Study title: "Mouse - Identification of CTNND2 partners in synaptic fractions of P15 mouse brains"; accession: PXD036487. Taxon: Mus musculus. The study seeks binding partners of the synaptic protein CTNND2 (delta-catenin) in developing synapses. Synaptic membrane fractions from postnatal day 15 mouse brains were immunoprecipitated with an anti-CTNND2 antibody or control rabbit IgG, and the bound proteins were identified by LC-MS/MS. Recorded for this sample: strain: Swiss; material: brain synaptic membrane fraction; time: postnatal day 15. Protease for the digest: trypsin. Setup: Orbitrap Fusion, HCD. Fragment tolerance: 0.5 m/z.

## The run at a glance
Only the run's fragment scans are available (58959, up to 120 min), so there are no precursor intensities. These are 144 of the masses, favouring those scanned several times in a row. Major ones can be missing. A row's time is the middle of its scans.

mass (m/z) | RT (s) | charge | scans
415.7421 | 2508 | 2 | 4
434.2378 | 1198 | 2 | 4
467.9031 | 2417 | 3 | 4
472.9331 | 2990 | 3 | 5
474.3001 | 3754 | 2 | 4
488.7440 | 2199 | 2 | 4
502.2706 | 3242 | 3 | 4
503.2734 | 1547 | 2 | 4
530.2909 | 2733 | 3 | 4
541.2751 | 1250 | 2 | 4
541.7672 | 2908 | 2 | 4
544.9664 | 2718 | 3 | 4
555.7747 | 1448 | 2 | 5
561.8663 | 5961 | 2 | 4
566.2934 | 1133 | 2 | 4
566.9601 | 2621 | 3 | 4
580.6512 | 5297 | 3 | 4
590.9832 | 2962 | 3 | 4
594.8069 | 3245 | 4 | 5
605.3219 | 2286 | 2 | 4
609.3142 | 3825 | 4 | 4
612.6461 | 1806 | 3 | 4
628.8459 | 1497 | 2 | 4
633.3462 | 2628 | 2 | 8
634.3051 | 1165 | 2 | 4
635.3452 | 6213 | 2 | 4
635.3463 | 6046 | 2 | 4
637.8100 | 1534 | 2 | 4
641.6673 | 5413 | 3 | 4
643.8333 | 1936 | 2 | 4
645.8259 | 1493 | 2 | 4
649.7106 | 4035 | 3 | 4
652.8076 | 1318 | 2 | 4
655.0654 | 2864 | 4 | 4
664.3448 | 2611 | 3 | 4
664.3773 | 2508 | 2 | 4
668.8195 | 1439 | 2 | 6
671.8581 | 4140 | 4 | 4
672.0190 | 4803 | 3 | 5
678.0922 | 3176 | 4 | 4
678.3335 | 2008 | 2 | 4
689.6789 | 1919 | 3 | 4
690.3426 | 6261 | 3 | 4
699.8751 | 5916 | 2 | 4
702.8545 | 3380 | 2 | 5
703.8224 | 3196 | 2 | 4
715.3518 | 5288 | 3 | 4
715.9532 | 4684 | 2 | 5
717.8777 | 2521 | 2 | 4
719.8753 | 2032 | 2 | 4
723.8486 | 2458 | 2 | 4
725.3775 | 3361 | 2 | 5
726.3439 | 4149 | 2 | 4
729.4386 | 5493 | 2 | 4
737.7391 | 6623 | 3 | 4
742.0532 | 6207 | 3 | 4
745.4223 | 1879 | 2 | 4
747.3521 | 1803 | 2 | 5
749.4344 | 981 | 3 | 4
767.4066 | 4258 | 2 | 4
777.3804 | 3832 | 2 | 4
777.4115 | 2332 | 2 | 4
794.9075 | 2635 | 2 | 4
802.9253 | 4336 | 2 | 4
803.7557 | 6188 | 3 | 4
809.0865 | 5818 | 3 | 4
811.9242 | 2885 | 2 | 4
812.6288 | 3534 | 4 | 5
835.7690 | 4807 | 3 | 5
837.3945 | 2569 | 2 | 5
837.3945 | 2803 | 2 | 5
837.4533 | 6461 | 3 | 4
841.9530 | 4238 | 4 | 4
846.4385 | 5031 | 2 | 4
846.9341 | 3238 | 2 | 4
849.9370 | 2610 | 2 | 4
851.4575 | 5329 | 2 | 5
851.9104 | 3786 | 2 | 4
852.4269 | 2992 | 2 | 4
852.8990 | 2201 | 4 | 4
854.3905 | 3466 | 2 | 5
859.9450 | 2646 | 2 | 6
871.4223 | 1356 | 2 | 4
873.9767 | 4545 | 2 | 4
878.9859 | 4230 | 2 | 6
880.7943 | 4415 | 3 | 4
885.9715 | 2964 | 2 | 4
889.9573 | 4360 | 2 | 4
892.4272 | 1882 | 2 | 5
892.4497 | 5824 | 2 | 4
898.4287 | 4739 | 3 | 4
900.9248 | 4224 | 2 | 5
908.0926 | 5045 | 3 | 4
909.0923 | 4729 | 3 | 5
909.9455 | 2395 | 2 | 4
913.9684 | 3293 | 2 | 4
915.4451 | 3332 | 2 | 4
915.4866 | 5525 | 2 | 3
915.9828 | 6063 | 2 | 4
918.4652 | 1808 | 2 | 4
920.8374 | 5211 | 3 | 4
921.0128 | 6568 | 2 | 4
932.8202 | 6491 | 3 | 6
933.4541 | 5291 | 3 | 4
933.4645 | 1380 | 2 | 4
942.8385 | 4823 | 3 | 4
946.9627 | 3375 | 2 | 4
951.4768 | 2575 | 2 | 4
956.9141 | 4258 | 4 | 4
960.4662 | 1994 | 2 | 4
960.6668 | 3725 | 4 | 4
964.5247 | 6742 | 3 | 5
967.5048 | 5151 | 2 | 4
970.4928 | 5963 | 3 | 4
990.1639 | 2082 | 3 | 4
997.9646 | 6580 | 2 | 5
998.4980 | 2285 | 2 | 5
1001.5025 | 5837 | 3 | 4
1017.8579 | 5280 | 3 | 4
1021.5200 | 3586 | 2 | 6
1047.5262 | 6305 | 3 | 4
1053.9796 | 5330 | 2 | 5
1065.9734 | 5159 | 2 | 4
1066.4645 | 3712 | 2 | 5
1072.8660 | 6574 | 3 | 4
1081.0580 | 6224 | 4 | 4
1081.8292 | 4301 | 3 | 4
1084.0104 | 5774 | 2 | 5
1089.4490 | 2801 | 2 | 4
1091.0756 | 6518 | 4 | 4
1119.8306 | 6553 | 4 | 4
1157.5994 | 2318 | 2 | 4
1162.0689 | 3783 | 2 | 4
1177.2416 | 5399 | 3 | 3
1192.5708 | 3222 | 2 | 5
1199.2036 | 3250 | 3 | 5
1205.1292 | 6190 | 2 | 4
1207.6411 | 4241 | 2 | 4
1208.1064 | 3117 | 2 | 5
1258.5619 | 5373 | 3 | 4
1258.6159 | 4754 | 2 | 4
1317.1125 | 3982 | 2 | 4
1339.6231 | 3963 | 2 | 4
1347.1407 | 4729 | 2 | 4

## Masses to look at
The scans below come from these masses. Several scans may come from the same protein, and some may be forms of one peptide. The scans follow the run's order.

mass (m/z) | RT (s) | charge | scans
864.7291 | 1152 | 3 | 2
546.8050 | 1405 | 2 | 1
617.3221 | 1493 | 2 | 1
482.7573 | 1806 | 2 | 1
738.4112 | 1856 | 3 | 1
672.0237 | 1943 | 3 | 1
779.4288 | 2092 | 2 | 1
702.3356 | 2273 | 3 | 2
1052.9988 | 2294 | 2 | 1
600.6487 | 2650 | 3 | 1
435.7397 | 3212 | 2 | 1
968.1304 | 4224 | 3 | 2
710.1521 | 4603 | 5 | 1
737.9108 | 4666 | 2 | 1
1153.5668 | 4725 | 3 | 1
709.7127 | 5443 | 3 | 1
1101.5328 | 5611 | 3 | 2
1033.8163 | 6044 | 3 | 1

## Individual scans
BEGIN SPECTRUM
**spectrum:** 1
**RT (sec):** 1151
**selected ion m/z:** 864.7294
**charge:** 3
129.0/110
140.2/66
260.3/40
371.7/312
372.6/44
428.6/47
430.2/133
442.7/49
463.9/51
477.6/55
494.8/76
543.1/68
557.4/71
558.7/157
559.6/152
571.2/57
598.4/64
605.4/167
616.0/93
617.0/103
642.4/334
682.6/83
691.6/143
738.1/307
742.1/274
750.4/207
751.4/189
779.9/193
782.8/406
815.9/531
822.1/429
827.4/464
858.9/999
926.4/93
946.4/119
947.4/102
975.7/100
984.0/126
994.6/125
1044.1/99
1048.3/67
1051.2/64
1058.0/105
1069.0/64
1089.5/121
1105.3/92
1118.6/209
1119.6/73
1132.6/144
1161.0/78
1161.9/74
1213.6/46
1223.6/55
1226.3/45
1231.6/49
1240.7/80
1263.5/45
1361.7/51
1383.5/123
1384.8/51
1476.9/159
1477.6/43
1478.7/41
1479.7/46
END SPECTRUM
Peptide: RTQSNDTSLDSGVDMNEHQSSRK - fairly confident
Protein: Protein FAM171B (Fam171b, Q14CH0)
Peaks accounted for:
- 129.0: a1 or y1-H2O
- 371.7: y6++
- 477.6: y4
- 558.7: y9++
- 605.4: y5
- 738.1: y13++
- 858.9: prec-H2O+++
- 926.4: b17++
- 946.4: y17++
- 994.6: b18++ or y18-H2O++
- 1118.6: b10
- 1119.6: b10 isotope
- 1213.6: y10-H2O
- 1223.6: b22++
- 1231.6: y10
- 1361.7: b13
- 1476.9: b14

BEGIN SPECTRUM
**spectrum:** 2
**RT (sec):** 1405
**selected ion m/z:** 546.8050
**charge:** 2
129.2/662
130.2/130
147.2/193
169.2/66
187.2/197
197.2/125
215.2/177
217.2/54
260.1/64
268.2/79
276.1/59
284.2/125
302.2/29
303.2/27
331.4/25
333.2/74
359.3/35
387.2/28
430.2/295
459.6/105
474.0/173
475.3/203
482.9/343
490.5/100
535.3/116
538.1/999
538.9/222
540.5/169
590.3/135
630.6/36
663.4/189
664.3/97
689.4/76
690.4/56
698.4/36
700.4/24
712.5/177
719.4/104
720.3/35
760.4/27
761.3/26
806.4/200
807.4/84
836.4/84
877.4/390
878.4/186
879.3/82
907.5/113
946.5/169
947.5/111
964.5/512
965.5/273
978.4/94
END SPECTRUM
Peptide: KGAFMKPWK - confident
Protein: Myotubularin-related protein 5 (Sbf1, Q6ZPE2)
Peaks accounted for:
- 129.2: y1-H2O
- 147.2: y1
- 169.2: b2-NH3
- 268.2: b5++
- 333.2: y2
- 387.2: b4-NH3
- 430.2: y3
- 482.9: y8++
- 535.3: b5
- 538.1: prec-H2O++
- 663.4: b6
- 664.3: b6 isotope
- 689.4: y5
- 760.4: b7
- 836.4: y6
- 907.5: y7
- 946.5: b8
- 964.5: y8
- 965.5: y8 isotope

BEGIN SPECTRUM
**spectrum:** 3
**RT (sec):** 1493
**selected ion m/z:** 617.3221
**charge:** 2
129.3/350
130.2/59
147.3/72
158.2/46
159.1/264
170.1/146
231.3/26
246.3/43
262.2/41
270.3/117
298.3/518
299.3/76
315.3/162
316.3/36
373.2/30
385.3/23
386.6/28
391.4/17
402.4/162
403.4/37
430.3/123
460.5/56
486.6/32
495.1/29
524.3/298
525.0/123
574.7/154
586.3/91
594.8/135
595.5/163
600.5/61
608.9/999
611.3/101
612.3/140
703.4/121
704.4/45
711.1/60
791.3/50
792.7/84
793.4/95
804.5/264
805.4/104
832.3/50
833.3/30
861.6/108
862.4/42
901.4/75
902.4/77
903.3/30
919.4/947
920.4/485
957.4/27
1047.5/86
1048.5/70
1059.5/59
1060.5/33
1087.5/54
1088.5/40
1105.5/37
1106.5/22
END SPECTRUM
Peptide: WKDTWDRVK - confident
Protein: Myotubularin-related protein 5 (Sbf1, Q6ZPE2)
Peaks accounted for:
- 129.3: y1-H2O
- 147.3: y1
- 246.3: y2
- 298.3: b2-NH3
- 315.3: b2
- 385.3: y3-NH3
- 402.4: y3
- 403.4: y3 isotope
- 430.3: b3
- 460.5: y7++
- 524.3: y8++
- 703.4: y5
- 704.4: y5 isotope
- 804.5: y6
- 805.4: y6 isotope
- 832.3: b6
- 833.3: b6 isotope
- 901.4: y7-H2O
- 902.4: y7-NH3
- 903.3: y7-NH3 isotope
- 919.4: y7
- 920.4: y7 isotope
- 1047.5: y8
- 1048.5: y8 isotope
- 1059.5: a8
- 1087.5: b8
- 1088.5: b8 isotope

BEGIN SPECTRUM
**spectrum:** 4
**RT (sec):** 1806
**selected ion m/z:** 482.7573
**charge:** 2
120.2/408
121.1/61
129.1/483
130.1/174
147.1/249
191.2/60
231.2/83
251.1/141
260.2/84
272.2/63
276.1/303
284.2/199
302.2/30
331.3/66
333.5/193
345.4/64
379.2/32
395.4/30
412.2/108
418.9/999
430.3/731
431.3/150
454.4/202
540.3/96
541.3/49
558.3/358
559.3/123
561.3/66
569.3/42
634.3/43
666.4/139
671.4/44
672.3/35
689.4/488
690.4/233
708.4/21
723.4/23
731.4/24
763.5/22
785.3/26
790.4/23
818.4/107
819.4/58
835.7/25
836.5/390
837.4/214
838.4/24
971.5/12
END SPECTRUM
Compared with scan 2, the neutral mass is about 128.10 Da lighter. Shared peaks include that scan's y1, y3, y5 and y6. Shifted by that mass, divided by the ion's charge: that scan's b8 to 818.4 (b7 here), y8++ to 418.9 (y6++ here).
Peptide: GAFMKPWK - confident
Protein: Myotubularin-related protein 5 (Sbf1, Q6ZPE2)
Peaks accounted for:
- 120.2: immonium F
- 129.1: b2 or y1-H2O
- 147.1: y1
- 276.1: b3
- 345.4: y5++
- 379.2: a4
- 412.2: y3-H2O
- 418.9: y6++
- 430.3: y3
- 431.3: y3 isotope
- 454.4: y7++
- 540.3: y4-H2O
- 558.3: y4
- 559.3: y4 isotope
- 671.4: y5-H2O
- 689.4: y5
- 690.4: y5 isotope
- 790.4: a7
- 818.4: b7
- 836.5: y6
- 837.4: y6 isotope

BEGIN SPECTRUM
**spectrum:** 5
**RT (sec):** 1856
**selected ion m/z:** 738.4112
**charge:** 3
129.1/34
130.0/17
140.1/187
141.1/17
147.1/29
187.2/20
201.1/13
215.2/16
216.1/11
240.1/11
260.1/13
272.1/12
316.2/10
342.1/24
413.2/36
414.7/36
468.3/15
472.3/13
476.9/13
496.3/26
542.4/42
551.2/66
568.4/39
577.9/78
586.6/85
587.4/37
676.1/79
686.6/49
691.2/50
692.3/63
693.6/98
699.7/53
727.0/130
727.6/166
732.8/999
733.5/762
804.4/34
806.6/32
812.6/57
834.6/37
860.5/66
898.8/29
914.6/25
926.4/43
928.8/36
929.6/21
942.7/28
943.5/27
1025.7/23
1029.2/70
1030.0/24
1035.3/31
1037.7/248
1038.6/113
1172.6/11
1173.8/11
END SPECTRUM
Peptide: not identified

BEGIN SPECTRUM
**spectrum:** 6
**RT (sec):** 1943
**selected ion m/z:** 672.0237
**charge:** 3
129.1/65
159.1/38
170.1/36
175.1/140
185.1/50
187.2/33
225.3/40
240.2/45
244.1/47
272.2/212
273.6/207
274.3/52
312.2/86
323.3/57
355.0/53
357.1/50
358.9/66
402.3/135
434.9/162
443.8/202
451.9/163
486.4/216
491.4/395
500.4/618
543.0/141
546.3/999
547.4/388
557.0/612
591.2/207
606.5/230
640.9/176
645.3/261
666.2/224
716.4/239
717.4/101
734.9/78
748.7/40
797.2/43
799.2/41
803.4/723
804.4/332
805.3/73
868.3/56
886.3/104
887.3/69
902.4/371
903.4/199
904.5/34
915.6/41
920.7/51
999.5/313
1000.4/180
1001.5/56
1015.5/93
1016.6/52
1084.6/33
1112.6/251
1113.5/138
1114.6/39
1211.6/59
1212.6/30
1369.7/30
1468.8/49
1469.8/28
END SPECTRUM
Peptide: QDGRGTPSSLLVSAVPHHR - confident
Protein: Myotubularin-related protein 5 (Sbf1, Q6ZPE2)
Peaks accounted for:
- 175.1: y1
- 225.3: y3++
- 244.1: b2
- 273.6: y4++
- 312.2: y2
- 323.3: y5++
- 358.9: y6++
- 402.3: y7++
- 434.9: b9-H2O++ or y12+++
- 443.8: b9++
- 451.9: y8++
- 491.4: b10-H2O++
- 500.4: b10++
- 546.3: y4
- 547.4: y4 isotope
- 557.0: b11++
- 591.2: y17+++
- 606.5: b12++
- 640.9: b13-H2O++
- 645.3: y5
- 666.2: prec-H2O+++
- 716.4: y6
- 717.4: y6 isotope
- 734.9: b15++
- 803.4: y7
- 804.4: y7 isotope
- 868.3: b9-H2O
- 886.3: b9 or y17++
- 902.4: y8
- 903.4: y8 isotope
- 920.7: b18++
- 999.5: b10
- 1000.4: b10 isotope
- 1015.5: y9
- 1016.6: y9 isotope
- 1112.6: b11
- 1113.5: b11 isotope
- 1211.6: b12
- 1212.6: b12 isotope
- 1369.7: b14
- 1468.8: b15
- 1469.8: b15 isotope

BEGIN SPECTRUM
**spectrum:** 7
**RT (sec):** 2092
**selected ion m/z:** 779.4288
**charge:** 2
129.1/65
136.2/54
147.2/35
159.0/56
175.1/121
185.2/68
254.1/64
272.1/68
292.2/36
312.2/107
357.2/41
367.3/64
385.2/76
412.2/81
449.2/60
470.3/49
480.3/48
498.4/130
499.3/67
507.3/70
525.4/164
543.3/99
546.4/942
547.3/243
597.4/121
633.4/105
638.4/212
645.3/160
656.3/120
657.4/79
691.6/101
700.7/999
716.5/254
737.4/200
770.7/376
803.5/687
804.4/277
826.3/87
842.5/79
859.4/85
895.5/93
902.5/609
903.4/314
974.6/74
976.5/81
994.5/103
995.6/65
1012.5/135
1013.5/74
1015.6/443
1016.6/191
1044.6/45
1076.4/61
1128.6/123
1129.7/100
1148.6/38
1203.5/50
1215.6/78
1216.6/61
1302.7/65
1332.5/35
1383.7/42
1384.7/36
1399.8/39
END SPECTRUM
Compared with scan 6, this peptide measures about 456.21 Da lighter. The peaks in common include scan 6's y1, y2, y4, y5, y6, y7, y8 and y9. Shifted by that mass: that scan's b10 to 543.3 (b6 here), b11 to 656.3 (b7 here), b15 to 1012.5 (b11 here).
Peptide: GTPSSLLVSAVPHHR - confident
Protein: Myotubularin-related protein 5 (Sbf1, Q6ZPE2)
Peaks accounted for:
- 159.0: b2
- 175.1: y1
- 312.2: y2
- 412.2: b5-H2O
- 449.2: y3
- 525.4: b6-H2O
- 543.3: b6
- 546.4: y4
- 547.3: y4 isotope
- 638.4: b7-H2O
- 645.3: y5
- 656.3: b7
- 691.6: y13-H2O++
- 700.7: y13++
- 716.5: y6
- 737.4: b8-H2O
- 770.7: prec-H2O++
- 803.5: y7
- 804.4: y7 isotope
- 842.5: b9
- 895.5: b10-H2O
- 902.5: y8
- 903.4: y8 isotope
- 994.5: b11-H2O
- 995.6: b11-H2O isotope
- 1012.5: b11
- 1013.5: b11 isotope
- 1015.6: y9
- 1016.6: y9 isotope
- 1128.6: y10
- 1129.7: y10 isotope
- 1215.6: y11
- 1216.6: y11 isotope
- 1302.7: y12
- 1383.7: b14
- 1384.7: b14 isotope
- 1399.8: y13

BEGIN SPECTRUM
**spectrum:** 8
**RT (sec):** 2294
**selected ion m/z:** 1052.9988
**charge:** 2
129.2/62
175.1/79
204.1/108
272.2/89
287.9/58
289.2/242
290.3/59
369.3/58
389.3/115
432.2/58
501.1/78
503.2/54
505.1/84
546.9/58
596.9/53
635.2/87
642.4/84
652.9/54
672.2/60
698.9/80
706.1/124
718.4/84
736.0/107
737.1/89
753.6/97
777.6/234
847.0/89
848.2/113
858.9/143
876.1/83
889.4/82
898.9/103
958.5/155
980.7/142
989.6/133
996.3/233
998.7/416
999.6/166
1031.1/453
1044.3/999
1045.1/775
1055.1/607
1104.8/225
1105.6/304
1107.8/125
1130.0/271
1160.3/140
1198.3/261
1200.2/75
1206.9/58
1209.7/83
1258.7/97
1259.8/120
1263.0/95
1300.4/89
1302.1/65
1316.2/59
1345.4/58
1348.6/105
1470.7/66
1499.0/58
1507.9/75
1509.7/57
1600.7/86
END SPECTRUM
Peptide: RSTSTLYSQFQTAESENR - fairly confident
Protein: Myotubularin-related protein 5 (Sbf1, Q6ZPE2)
Peaks accounted for:
- 129.2: a1
- 175.1: y1
- 272.2: y2-NH3
- 289.2: y2
- 432.2: b4
- 505.1: y4
- 1044.3: prec-H2O++
- 1209.7: y10
- 1600.7: b14

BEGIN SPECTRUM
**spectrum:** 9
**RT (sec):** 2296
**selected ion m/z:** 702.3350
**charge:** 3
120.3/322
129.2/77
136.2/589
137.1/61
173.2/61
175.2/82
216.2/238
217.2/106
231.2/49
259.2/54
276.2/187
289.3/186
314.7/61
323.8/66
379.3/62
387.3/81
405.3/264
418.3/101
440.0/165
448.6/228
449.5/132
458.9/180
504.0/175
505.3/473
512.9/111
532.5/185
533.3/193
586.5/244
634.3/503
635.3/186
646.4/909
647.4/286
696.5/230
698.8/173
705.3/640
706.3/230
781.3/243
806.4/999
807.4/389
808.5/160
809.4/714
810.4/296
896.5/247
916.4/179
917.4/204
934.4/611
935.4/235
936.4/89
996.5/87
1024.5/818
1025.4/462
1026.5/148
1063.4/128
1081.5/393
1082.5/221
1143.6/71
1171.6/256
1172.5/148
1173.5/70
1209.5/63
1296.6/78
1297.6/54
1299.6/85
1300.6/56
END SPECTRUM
Same neutral mass as scan 8, at another charge and at about the same time. Shared peaks include that scan's y1, y2, y4 and y10.
Peptide: RSTSTLYSQFQTAESENR - confident
Protein: Myotubularin-related protein 5 (Sbf1, Q6ZPE2)
Peaks accounted for:
- 120.3: immonium F
- 129.2: a1
- 136.2: immonium Y
- 173.2: b3++
- 175.2: y1
- 216.2: a2
- 289.3: y2
- 323.8: b6++
- 405.3: b7++
- 418.3: y3
- 504.0: b9-H2O++
- 505.3: y4
- 512.9: b9++
- 532.5: y9-H2O++
- 533.3: b5
- 586.5: b10++
- 634.3: y5
- 635.3: y5 isotope
- 646.4: b6
- 647.4: b6 isotope
- 696.5: prec-H2O+++
- 705.3: y6
- 706.3: y6 isotope
- 806.4: y7
- 807.4: y7 isotope
- 809.4: b7
- 810.4: b7 isotope
- 896.5: b8
- 916.4: y8-H2O
- 917.4: y8-NH3
- 934.4: y8
- 935.4: y8 isotope
- 1024.5: b9
- 1025.4: b9 isotope
- 1081.5: y9
- 1082.5: y9 isotope
- 1143.6: a10
- 1171.6: b10
- 1172.5: b10 isotope
- 1209.5: y10
- 1296.6: y11
- 1297.6: y11 isotope
- 1299.6: b11
- 1300.6: b11 isotope

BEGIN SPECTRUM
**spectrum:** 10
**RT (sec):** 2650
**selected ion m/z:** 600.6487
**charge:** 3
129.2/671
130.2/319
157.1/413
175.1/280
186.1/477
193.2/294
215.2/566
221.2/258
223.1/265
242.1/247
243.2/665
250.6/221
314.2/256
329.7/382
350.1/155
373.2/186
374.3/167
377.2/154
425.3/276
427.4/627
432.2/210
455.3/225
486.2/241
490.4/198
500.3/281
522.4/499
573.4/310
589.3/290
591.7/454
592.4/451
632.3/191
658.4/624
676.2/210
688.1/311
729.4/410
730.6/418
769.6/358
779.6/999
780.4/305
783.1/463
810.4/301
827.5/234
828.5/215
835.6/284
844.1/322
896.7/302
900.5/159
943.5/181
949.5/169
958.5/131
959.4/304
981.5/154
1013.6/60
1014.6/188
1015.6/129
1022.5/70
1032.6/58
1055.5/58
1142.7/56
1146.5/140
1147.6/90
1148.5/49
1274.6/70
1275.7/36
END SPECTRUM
Peptide: IEALVKDMQNPETGVR - confident
Protein: Regulator of G-protein signaling 9 (Rgs9, O54828)
Peaks accounted for:
- 157.1: y1-H2O
- 175.1: y1
- 215.2: a2
- 243.2: b2
- 314.2: b3
- 427.4: b4
- 432.2: y4
- 658.4: y6
- 769.6: b7
- 779.6: y14++
- 844.1: y15++
- 900.5: y8 or b8
- 1013.6: y9-H2O
- 1014.6: y9-NH3
- 1015.6: y9-NH3 isotope
- 1142.7: b10
- 1146.5: y10
- 1147.6: y10 isotope
- 1274.6: y11
- 1275.7: y11 isotope

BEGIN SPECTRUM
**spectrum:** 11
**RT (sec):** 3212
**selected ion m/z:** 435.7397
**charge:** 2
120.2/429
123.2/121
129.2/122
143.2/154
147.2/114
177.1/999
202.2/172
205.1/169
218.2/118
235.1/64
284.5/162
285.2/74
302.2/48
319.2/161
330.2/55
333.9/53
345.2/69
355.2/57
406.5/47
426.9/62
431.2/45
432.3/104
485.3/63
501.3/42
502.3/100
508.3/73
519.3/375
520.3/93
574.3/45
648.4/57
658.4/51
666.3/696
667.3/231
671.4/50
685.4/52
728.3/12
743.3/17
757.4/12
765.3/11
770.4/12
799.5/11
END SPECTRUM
Peptide: GFFSLTAK - confident
Protein: Phosphatidylinositol 3,4,5-trisphosphate-dependent Rac exchanger 2 protein (Prex2, Q3LAC4)
Peaks accounted for:
- 120.2: immonium F
- 129.2: y1-H2O
- 147.2: y1
- 177.1: a2
- 205.1: b2
- 218.2: y2
- 302.2: y3-NH3
- 319.2: y3
- 426.9: prec-H2O++
- 432.3: y4
- 501.3: y5-H2O
- 502.3: y5-NH3
- 519.3: y5
- 520.3: y5 isotope
- 648.4: y6-H2O
- 666.3: y6
- 667.3: y6 isotope

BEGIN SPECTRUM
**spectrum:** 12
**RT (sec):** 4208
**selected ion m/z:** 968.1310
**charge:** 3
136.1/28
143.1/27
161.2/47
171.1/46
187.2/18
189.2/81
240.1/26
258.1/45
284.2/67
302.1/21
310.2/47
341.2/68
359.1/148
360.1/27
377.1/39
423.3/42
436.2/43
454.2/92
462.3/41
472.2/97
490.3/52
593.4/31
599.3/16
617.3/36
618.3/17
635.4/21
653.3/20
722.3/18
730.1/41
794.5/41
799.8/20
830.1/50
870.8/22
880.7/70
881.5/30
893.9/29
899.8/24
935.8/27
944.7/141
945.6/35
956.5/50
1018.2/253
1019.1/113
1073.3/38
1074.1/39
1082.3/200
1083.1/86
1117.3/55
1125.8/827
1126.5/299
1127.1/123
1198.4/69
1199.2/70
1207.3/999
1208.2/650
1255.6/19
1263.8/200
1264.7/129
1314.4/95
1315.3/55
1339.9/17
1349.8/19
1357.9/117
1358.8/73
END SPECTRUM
Peptide: STSTLYSQFQTAESENRSYEGILYK - confident
Protein: Myotubularin-related protein 5 (Sbf1, Q6ZPE2)
Peaks accounted for:
- 136.1: immonium Y
- 161.2: a2
- 171.1: b2-H2O
- 189.2: b2
- 258.1: b3-H2O
- 310.2: y2
- 359.1: b4-H2O
- 360.1: b4-H2O isotope
- 377.1: b4
- 423.3: y3
- 472.2: b5-H2O
- 490.3: b5
- 593.4: y5
- 635.4: b6-H2O
- 653.3: b6
- 730.1: y12++
- 794.5: y13++
- 830.1: y14++
- 880.7: y15++
- 944.7: y16++
- 1018.2: y17++
- 1082.3: y18++ or b19-H2O++
- 1125.8: y19++
- 1126.5: b10-NH3
- 1207.3: y20++
- 1263.8: y21++
- 1314.4: y22++
- 1357.9: y23++

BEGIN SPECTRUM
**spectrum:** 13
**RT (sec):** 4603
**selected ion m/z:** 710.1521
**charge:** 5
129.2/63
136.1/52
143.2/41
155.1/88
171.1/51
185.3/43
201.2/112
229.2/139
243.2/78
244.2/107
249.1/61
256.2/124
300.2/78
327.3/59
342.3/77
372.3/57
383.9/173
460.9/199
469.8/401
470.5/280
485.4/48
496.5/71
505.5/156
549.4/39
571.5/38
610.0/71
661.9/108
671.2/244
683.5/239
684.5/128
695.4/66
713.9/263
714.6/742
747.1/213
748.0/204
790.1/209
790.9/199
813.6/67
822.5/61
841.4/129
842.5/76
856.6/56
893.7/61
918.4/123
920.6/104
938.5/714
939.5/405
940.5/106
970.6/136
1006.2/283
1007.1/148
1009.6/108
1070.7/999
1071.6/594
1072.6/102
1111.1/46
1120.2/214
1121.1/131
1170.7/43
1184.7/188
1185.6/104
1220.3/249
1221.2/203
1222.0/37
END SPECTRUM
Peptide: YYDHRMDTECKGVIDLAEVEAVAPGTPTIGAPK - confident
Protein: Myotubularin-related protein 5 (Sbf1, Q6ZPE2)
Peaks accounted for:
- 129.2: y1-H2O
- 243.2: y5++
- 244.2: y2
- 327.3: b2
- 342.3: y7++
- 372.3: y4
- 469.8: y10++
- 485.4: y5
- 505.5: y11++
- 671.2: b17+++
- 683.5: y7
- 684.5: y7 isotope
- 747.1: b19+++
- 790.1: b20+++
- 822.5: y25+++
- 841.4: y9
- 842.5: y9 isotope
- 918.4: y19++
- 920.6: y10-H2O
- 938.5: y10
- 939.5: y10 isotope
- 970.6: b16++
- 1006.2: b17++
- 1009.6: y11
- 1070.7: b18++
- 1111.1: b19-H2O++
- 1120.2: b19++
- 1184.7: b20++
- 1220.3: b21++

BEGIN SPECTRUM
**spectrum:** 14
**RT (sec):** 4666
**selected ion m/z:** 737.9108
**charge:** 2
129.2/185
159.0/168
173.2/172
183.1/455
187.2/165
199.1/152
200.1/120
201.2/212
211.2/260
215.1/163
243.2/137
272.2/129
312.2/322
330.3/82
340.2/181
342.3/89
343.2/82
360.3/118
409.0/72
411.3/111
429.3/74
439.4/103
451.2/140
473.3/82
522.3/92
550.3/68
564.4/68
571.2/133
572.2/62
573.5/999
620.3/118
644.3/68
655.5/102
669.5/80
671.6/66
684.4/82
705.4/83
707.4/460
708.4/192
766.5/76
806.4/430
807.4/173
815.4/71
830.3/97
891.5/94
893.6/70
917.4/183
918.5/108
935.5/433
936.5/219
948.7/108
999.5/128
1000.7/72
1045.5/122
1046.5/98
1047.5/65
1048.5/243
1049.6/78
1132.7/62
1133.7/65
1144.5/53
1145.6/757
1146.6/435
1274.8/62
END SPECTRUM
Peptide: LSEPLEVSFINVK - confident
Protein: Nesprin-1 (Syne1, Q6ZWR6)
Peaks accounted for:
- 173.2: a2
- 183.1: b2-H2O
- 201.2: b2
- 312.2: b3-H2O
- 330.3: b3
- 342.3: y3-H2O
- 360.3: y3
- 473.3: y4
- 522.3: b5-H2O
- 564.4: y10-H2O++
- 573.5: y10++
- 620.3: y5
- 707.4: y6
- 708.4: y6 isotope
- 806.4: y7
- 807.4: y7 isotope
- 917.4: y8-H2O
- 935.5: y8
- 936.5: y8 isotope
- 1048.5: y9
- 1049.6: y9 isotope
- 1145.6: y10
- 1146.6: y10 isotope
- 1274.8: y11

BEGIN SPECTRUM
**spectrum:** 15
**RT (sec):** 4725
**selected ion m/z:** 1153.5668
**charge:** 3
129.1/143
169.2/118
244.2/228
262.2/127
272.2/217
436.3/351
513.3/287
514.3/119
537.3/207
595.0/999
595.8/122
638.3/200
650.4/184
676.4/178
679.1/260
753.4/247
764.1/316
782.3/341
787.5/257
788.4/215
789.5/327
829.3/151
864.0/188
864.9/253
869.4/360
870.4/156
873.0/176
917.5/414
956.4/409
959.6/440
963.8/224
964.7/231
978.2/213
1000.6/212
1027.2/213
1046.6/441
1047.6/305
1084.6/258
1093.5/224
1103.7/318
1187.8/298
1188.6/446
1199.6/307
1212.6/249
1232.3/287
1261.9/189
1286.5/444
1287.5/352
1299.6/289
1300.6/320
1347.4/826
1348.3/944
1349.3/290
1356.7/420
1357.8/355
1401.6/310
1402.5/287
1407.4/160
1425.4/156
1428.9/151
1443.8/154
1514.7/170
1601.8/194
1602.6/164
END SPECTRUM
Peptide: RSLGVYLQEGPVGSTLSLSLDSDQSSGSTTSSSR - confident
Protein: Myotubularin-related protein 5 (Sbf1, Q6ZPE2)
Peaks accounted for:
- 129.1: a1
- 244.2: b2
- 262.2: y2
- 436.3: y4
- 513.3: b5
- 514.3: b5 isotope
- 537.3: y5
- 638.3: y6
- 650.4: b12++
- 676.4: b6
- 679.1: b13++
- 782.3: y8
- 789.5: b7
- 829.3: b16++
- 864.0: b17-H2O++
- 869.4: y9
- 870.4: y9 isotope
- 873.0: b17++
- 917.5: b8
- 956.4: y10
- 1046.6: b9
- 1047.6: b9 isotope
- 1084.6: y11
- 1103.7: b10
- 1199.6: y12
- 1286.5: y13
- 1287.5: y13 isotope
- 1299.6: b12
- 1356.7: b13
- 1357.8: b13 isotope
- 1401.6: y14
- 1402.5: y14 isotope
- 1443.8: b14
- 1514.7: y15
- 1601.8: y16
- 1602.6: y16 isotope

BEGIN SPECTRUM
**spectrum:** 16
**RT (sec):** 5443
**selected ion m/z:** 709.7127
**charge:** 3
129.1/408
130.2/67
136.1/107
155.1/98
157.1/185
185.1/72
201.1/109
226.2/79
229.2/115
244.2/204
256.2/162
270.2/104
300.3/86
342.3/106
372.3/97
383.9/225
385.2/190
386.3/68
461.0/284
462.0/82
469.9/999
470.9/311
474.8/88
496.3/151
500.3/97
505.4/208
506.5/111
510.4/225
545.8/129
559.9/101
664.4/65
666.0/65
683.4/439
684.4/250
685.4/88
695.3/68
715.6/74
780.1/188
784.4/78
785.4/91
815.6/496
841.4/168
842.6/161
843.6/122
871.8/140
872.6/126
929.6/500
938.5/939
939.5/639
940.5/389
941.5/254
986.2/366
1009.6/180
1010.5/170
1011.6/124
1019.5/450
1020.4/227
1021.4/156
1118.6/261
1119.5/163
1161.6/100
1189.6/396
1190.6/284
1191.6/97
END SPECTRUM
Against scan 13, the neutral mass is about 1419.61 Da lighter. Recurring here: scan 13's y4, y7, y7++, y9, y10, y10++, y11 and y11++. Shifted by that mass, divided by the ion's charge: that scan's b21++ to 510.4 (b10++ here).
Peptide: GVIDLAEVEAVAPGTPTIGAPK + a sodium ion in place of a proton (+21.982 Da) (site open) - fairly confident
Protein: Myotubularin-related protein 5 (Sbf1, Q6ZPE2)
Peaks accounted for:
- 129.1: a2 or y1-H2O
- 157.1: b2
- 226.2: y2-H2O
- 244.2: y2
- 270.2: b3
- 342.3: y7++
- 372.3: y4
- 385.2: b4
- 386.3: b4 isotope
- 469.9: y10++
- 496.3: y11-H2O++
- 505.4: y11++
- 510.4: b10++
- 545.8: y12-H2O++
- 559.9: b11++
- 666.0: y14++
- 683.4: y7
- 684.4: y7 isotope
- 715.6: y15++
- 780.1: y16++
- 784.4: y8
- 815.6: y17++
- 841.4: y9
- 871.8: y18++
- 929.6: y19++
- 938.5: y10
- 939.5: y10 isotope
- 986.2: y20++
- 1009.6: y11
- 1019.5: b10
- 1020.4: b10 isotope
- 1118.6: b11
- 1119.5: b11 isotope
- 1189.6: b12
- 1190.6: b12 isotope

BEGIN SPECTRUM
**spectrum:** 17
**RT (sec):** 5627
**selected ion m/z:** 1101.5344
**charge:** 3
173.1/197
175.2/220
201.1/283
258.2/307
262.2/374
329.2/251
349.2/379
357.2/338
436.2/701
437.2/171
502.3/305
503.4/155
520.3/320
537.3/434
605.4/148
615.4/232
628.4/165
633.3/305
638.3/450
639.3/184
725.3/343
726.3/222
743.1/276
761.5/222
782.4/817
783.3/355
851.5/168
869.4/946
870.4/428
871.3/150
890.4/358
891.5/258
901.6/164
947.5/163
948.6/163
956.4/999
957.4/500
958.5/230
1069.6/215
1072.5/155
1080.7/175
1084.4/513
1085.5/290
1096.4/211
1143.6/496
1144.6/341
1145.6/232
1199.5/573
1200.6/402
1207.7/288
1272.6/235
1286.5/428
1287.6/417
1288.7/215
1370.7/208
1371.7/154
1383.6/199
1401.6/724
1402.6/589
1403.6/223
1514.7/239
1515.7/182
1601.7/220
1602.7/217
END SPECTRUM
Relative to scan 15, this peptide measures about 156.10 Da lighter. The peaks in common include scan 15's y9, y10, y11, y12, y13, y14, y15 and y16. Shifted by that mass: scan 15's b5 to 357.2 (b4 here), b6 to 520.3 (b5 here), b7 to 633.3 (b6 here), b8 to 761.5 (b7 here), b9 to 890.4 (b8 here).
Peptide: SLGVYLQEGPVGSTLSLSLDSDQSSGSTTSSSR - confident
Protein: Myotubularin-related protein 5 (Sbf1, Q6ZPE2)
Peaks accounted for:
- 173.1: a2
- 175.2: y1 or y3++
- 201.1: b2
- 258.2: b3
- 262.2: y2
- 329.2: a4
- 349.2: y3
- 357.2: b4
- 436.2: y4
- 437.2: y4 isotope
- 502.3: b5-H2O
- 520.3: b5
- 537.3: y5
- 605.4: a6
- 615.4: b6-H2O
- 633.3: b6
- 638.3: y6
- 639.3: y6 isotope
- 725.3: y7
- 761.5: b7
- 782.4: y8
- 783.3: y8 isotope
- 851.5: b17++
- 869.4: y9
- 870.4: y9 isotope
- 890.4: b8
- 891.5: b8 isotope
- 901.6: y18++
- 947.5: b9
- 956.4: y10
- 957.4: y10 isotope
- 1080.7: y22++
- 1084.4: y11
- 1085.5: y11 isotope
- 1143.6: b11
- 1144.6: b11 isotope
- 1199.5: y12
- 1286.5: y13
- 1370.7: b14-H2O
- 1371.7: b14-H2O isotope
- 1401.6: y14
- 1402.6: y14 isotope
- 1514.7: y15
- 1515.7: y15 isotope
- 1601.7: y16
- 1602.7: y16 isotope

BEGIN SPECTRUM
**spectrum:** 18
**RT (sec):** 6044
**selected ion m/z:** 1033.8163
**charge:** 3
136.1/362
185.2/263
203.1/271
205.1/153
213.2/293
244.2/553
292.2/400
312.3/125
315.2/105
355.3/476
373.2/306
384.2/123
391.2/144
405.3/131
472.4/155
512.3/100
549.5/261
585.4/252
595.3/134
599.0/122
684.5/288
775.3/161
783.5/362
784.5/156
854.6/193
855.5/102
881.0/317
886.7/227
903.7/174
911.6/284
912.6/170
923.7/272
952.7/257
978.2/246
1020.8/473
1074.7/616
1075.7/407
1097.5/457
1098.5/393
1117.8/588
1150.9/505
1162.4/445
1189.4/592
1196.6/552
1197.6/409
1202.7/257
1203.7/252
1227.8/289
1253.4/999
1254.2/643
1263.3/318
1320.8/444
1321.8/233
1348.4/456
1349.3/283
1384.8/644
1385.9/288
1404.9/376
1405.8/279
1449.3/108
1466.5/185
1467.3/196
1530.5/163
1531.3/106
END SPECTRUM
Peptide: RVYNFCAQDVPSAQQWVDRIQSCLSDA - fairly confident
Protein: Myotubularin-related protein 5 (Sbf1, Q6ZPE2)
Peaks accounted for:
- 136.1: immonium Y
- 205.1: y2
- 292.2: y3
- 391.2: a3
- 405.3: y4
- 549.5: b9++
- 595.3: y6
- 599.0: b10++
- 783.5: b6
- 784.5: b6 isotope
- 854.6: b7 or b15++
- 952.7: y17++
- 1097.5: b9
- 1098.5: b9 isotope
- 1189.4: b20++
- 1196.6: b10
- 1197.6: b10 isotope
- 1253.4: b21++
- 1348.4: b23++
- 1404.9: b24++

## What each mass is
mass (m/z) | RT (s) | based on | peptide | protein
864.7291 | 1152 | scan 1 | RTQSNDTSLDSGVDMNEHQSSRK | Fam171b
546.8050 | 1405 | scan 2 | KGAFMKPWK | Sbf1
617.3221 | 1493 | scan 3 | WKDTWDRVK | Sbf1
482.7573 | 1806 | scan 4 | GAFMKPWK | Sbf1
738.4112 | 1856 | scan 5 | unknown | -
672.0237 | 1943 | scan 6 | QDGRGTPSSLLVSAVPHHR | Sbf1
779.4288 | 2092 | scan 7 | GTPSSLLVSAVPHHR | Sbf1
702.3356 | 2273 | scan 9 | RSTSTLYSQFQTAESENR | Sbf1
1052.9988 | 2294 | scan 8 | RSTSTLYSQFQTAESENR | Sbf1
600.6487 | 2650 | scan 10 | IEALVKDMQNPETGVR | Rgs9
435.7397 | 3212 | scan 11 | GFFSLTAK | Prex2
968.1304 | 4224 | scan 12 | STSTLYSQFQTAESENRSYEGILYK | Sbf1
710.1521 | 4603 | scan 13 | YYDHRMDTECKGVIDLAEVEAVAPGTPTIGAPK | Sbf1
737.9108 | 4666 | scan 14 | LSEPLEVSFINVK | Syne1
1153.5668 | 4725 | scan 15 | RSLGVYLQEGPVGSTLSLSLDSDQSSGSTTSSSR | Sbf1
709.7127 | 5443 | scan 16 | GVIDLAEVEAVAPGTPTIGAPK, carrying a sodium ion in place of a proton (+21.982 Da) at an undetermined site | Sbf1
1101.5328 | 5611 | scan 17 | SLGVYLQEGPVGSTLSLSLDSDQSSGSTTSSSR | Sbf1
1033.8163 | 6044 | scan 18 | RVYNFCAQDVPSAQQWVDRIQSCLSDA | Sbf1

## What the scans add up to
- Scans 2, 3, 4, 6, 7, 8, 9, 12, 13, 15, 16, 17 and 18: 12 peptides of Myotubularin-related protein 5 (Sbf1, Q6ZPE2). These scans cover residues 1671-1679, 1688-1740, 1745-1779, 1794-1826 and 1841-1867 of its 1867 residues.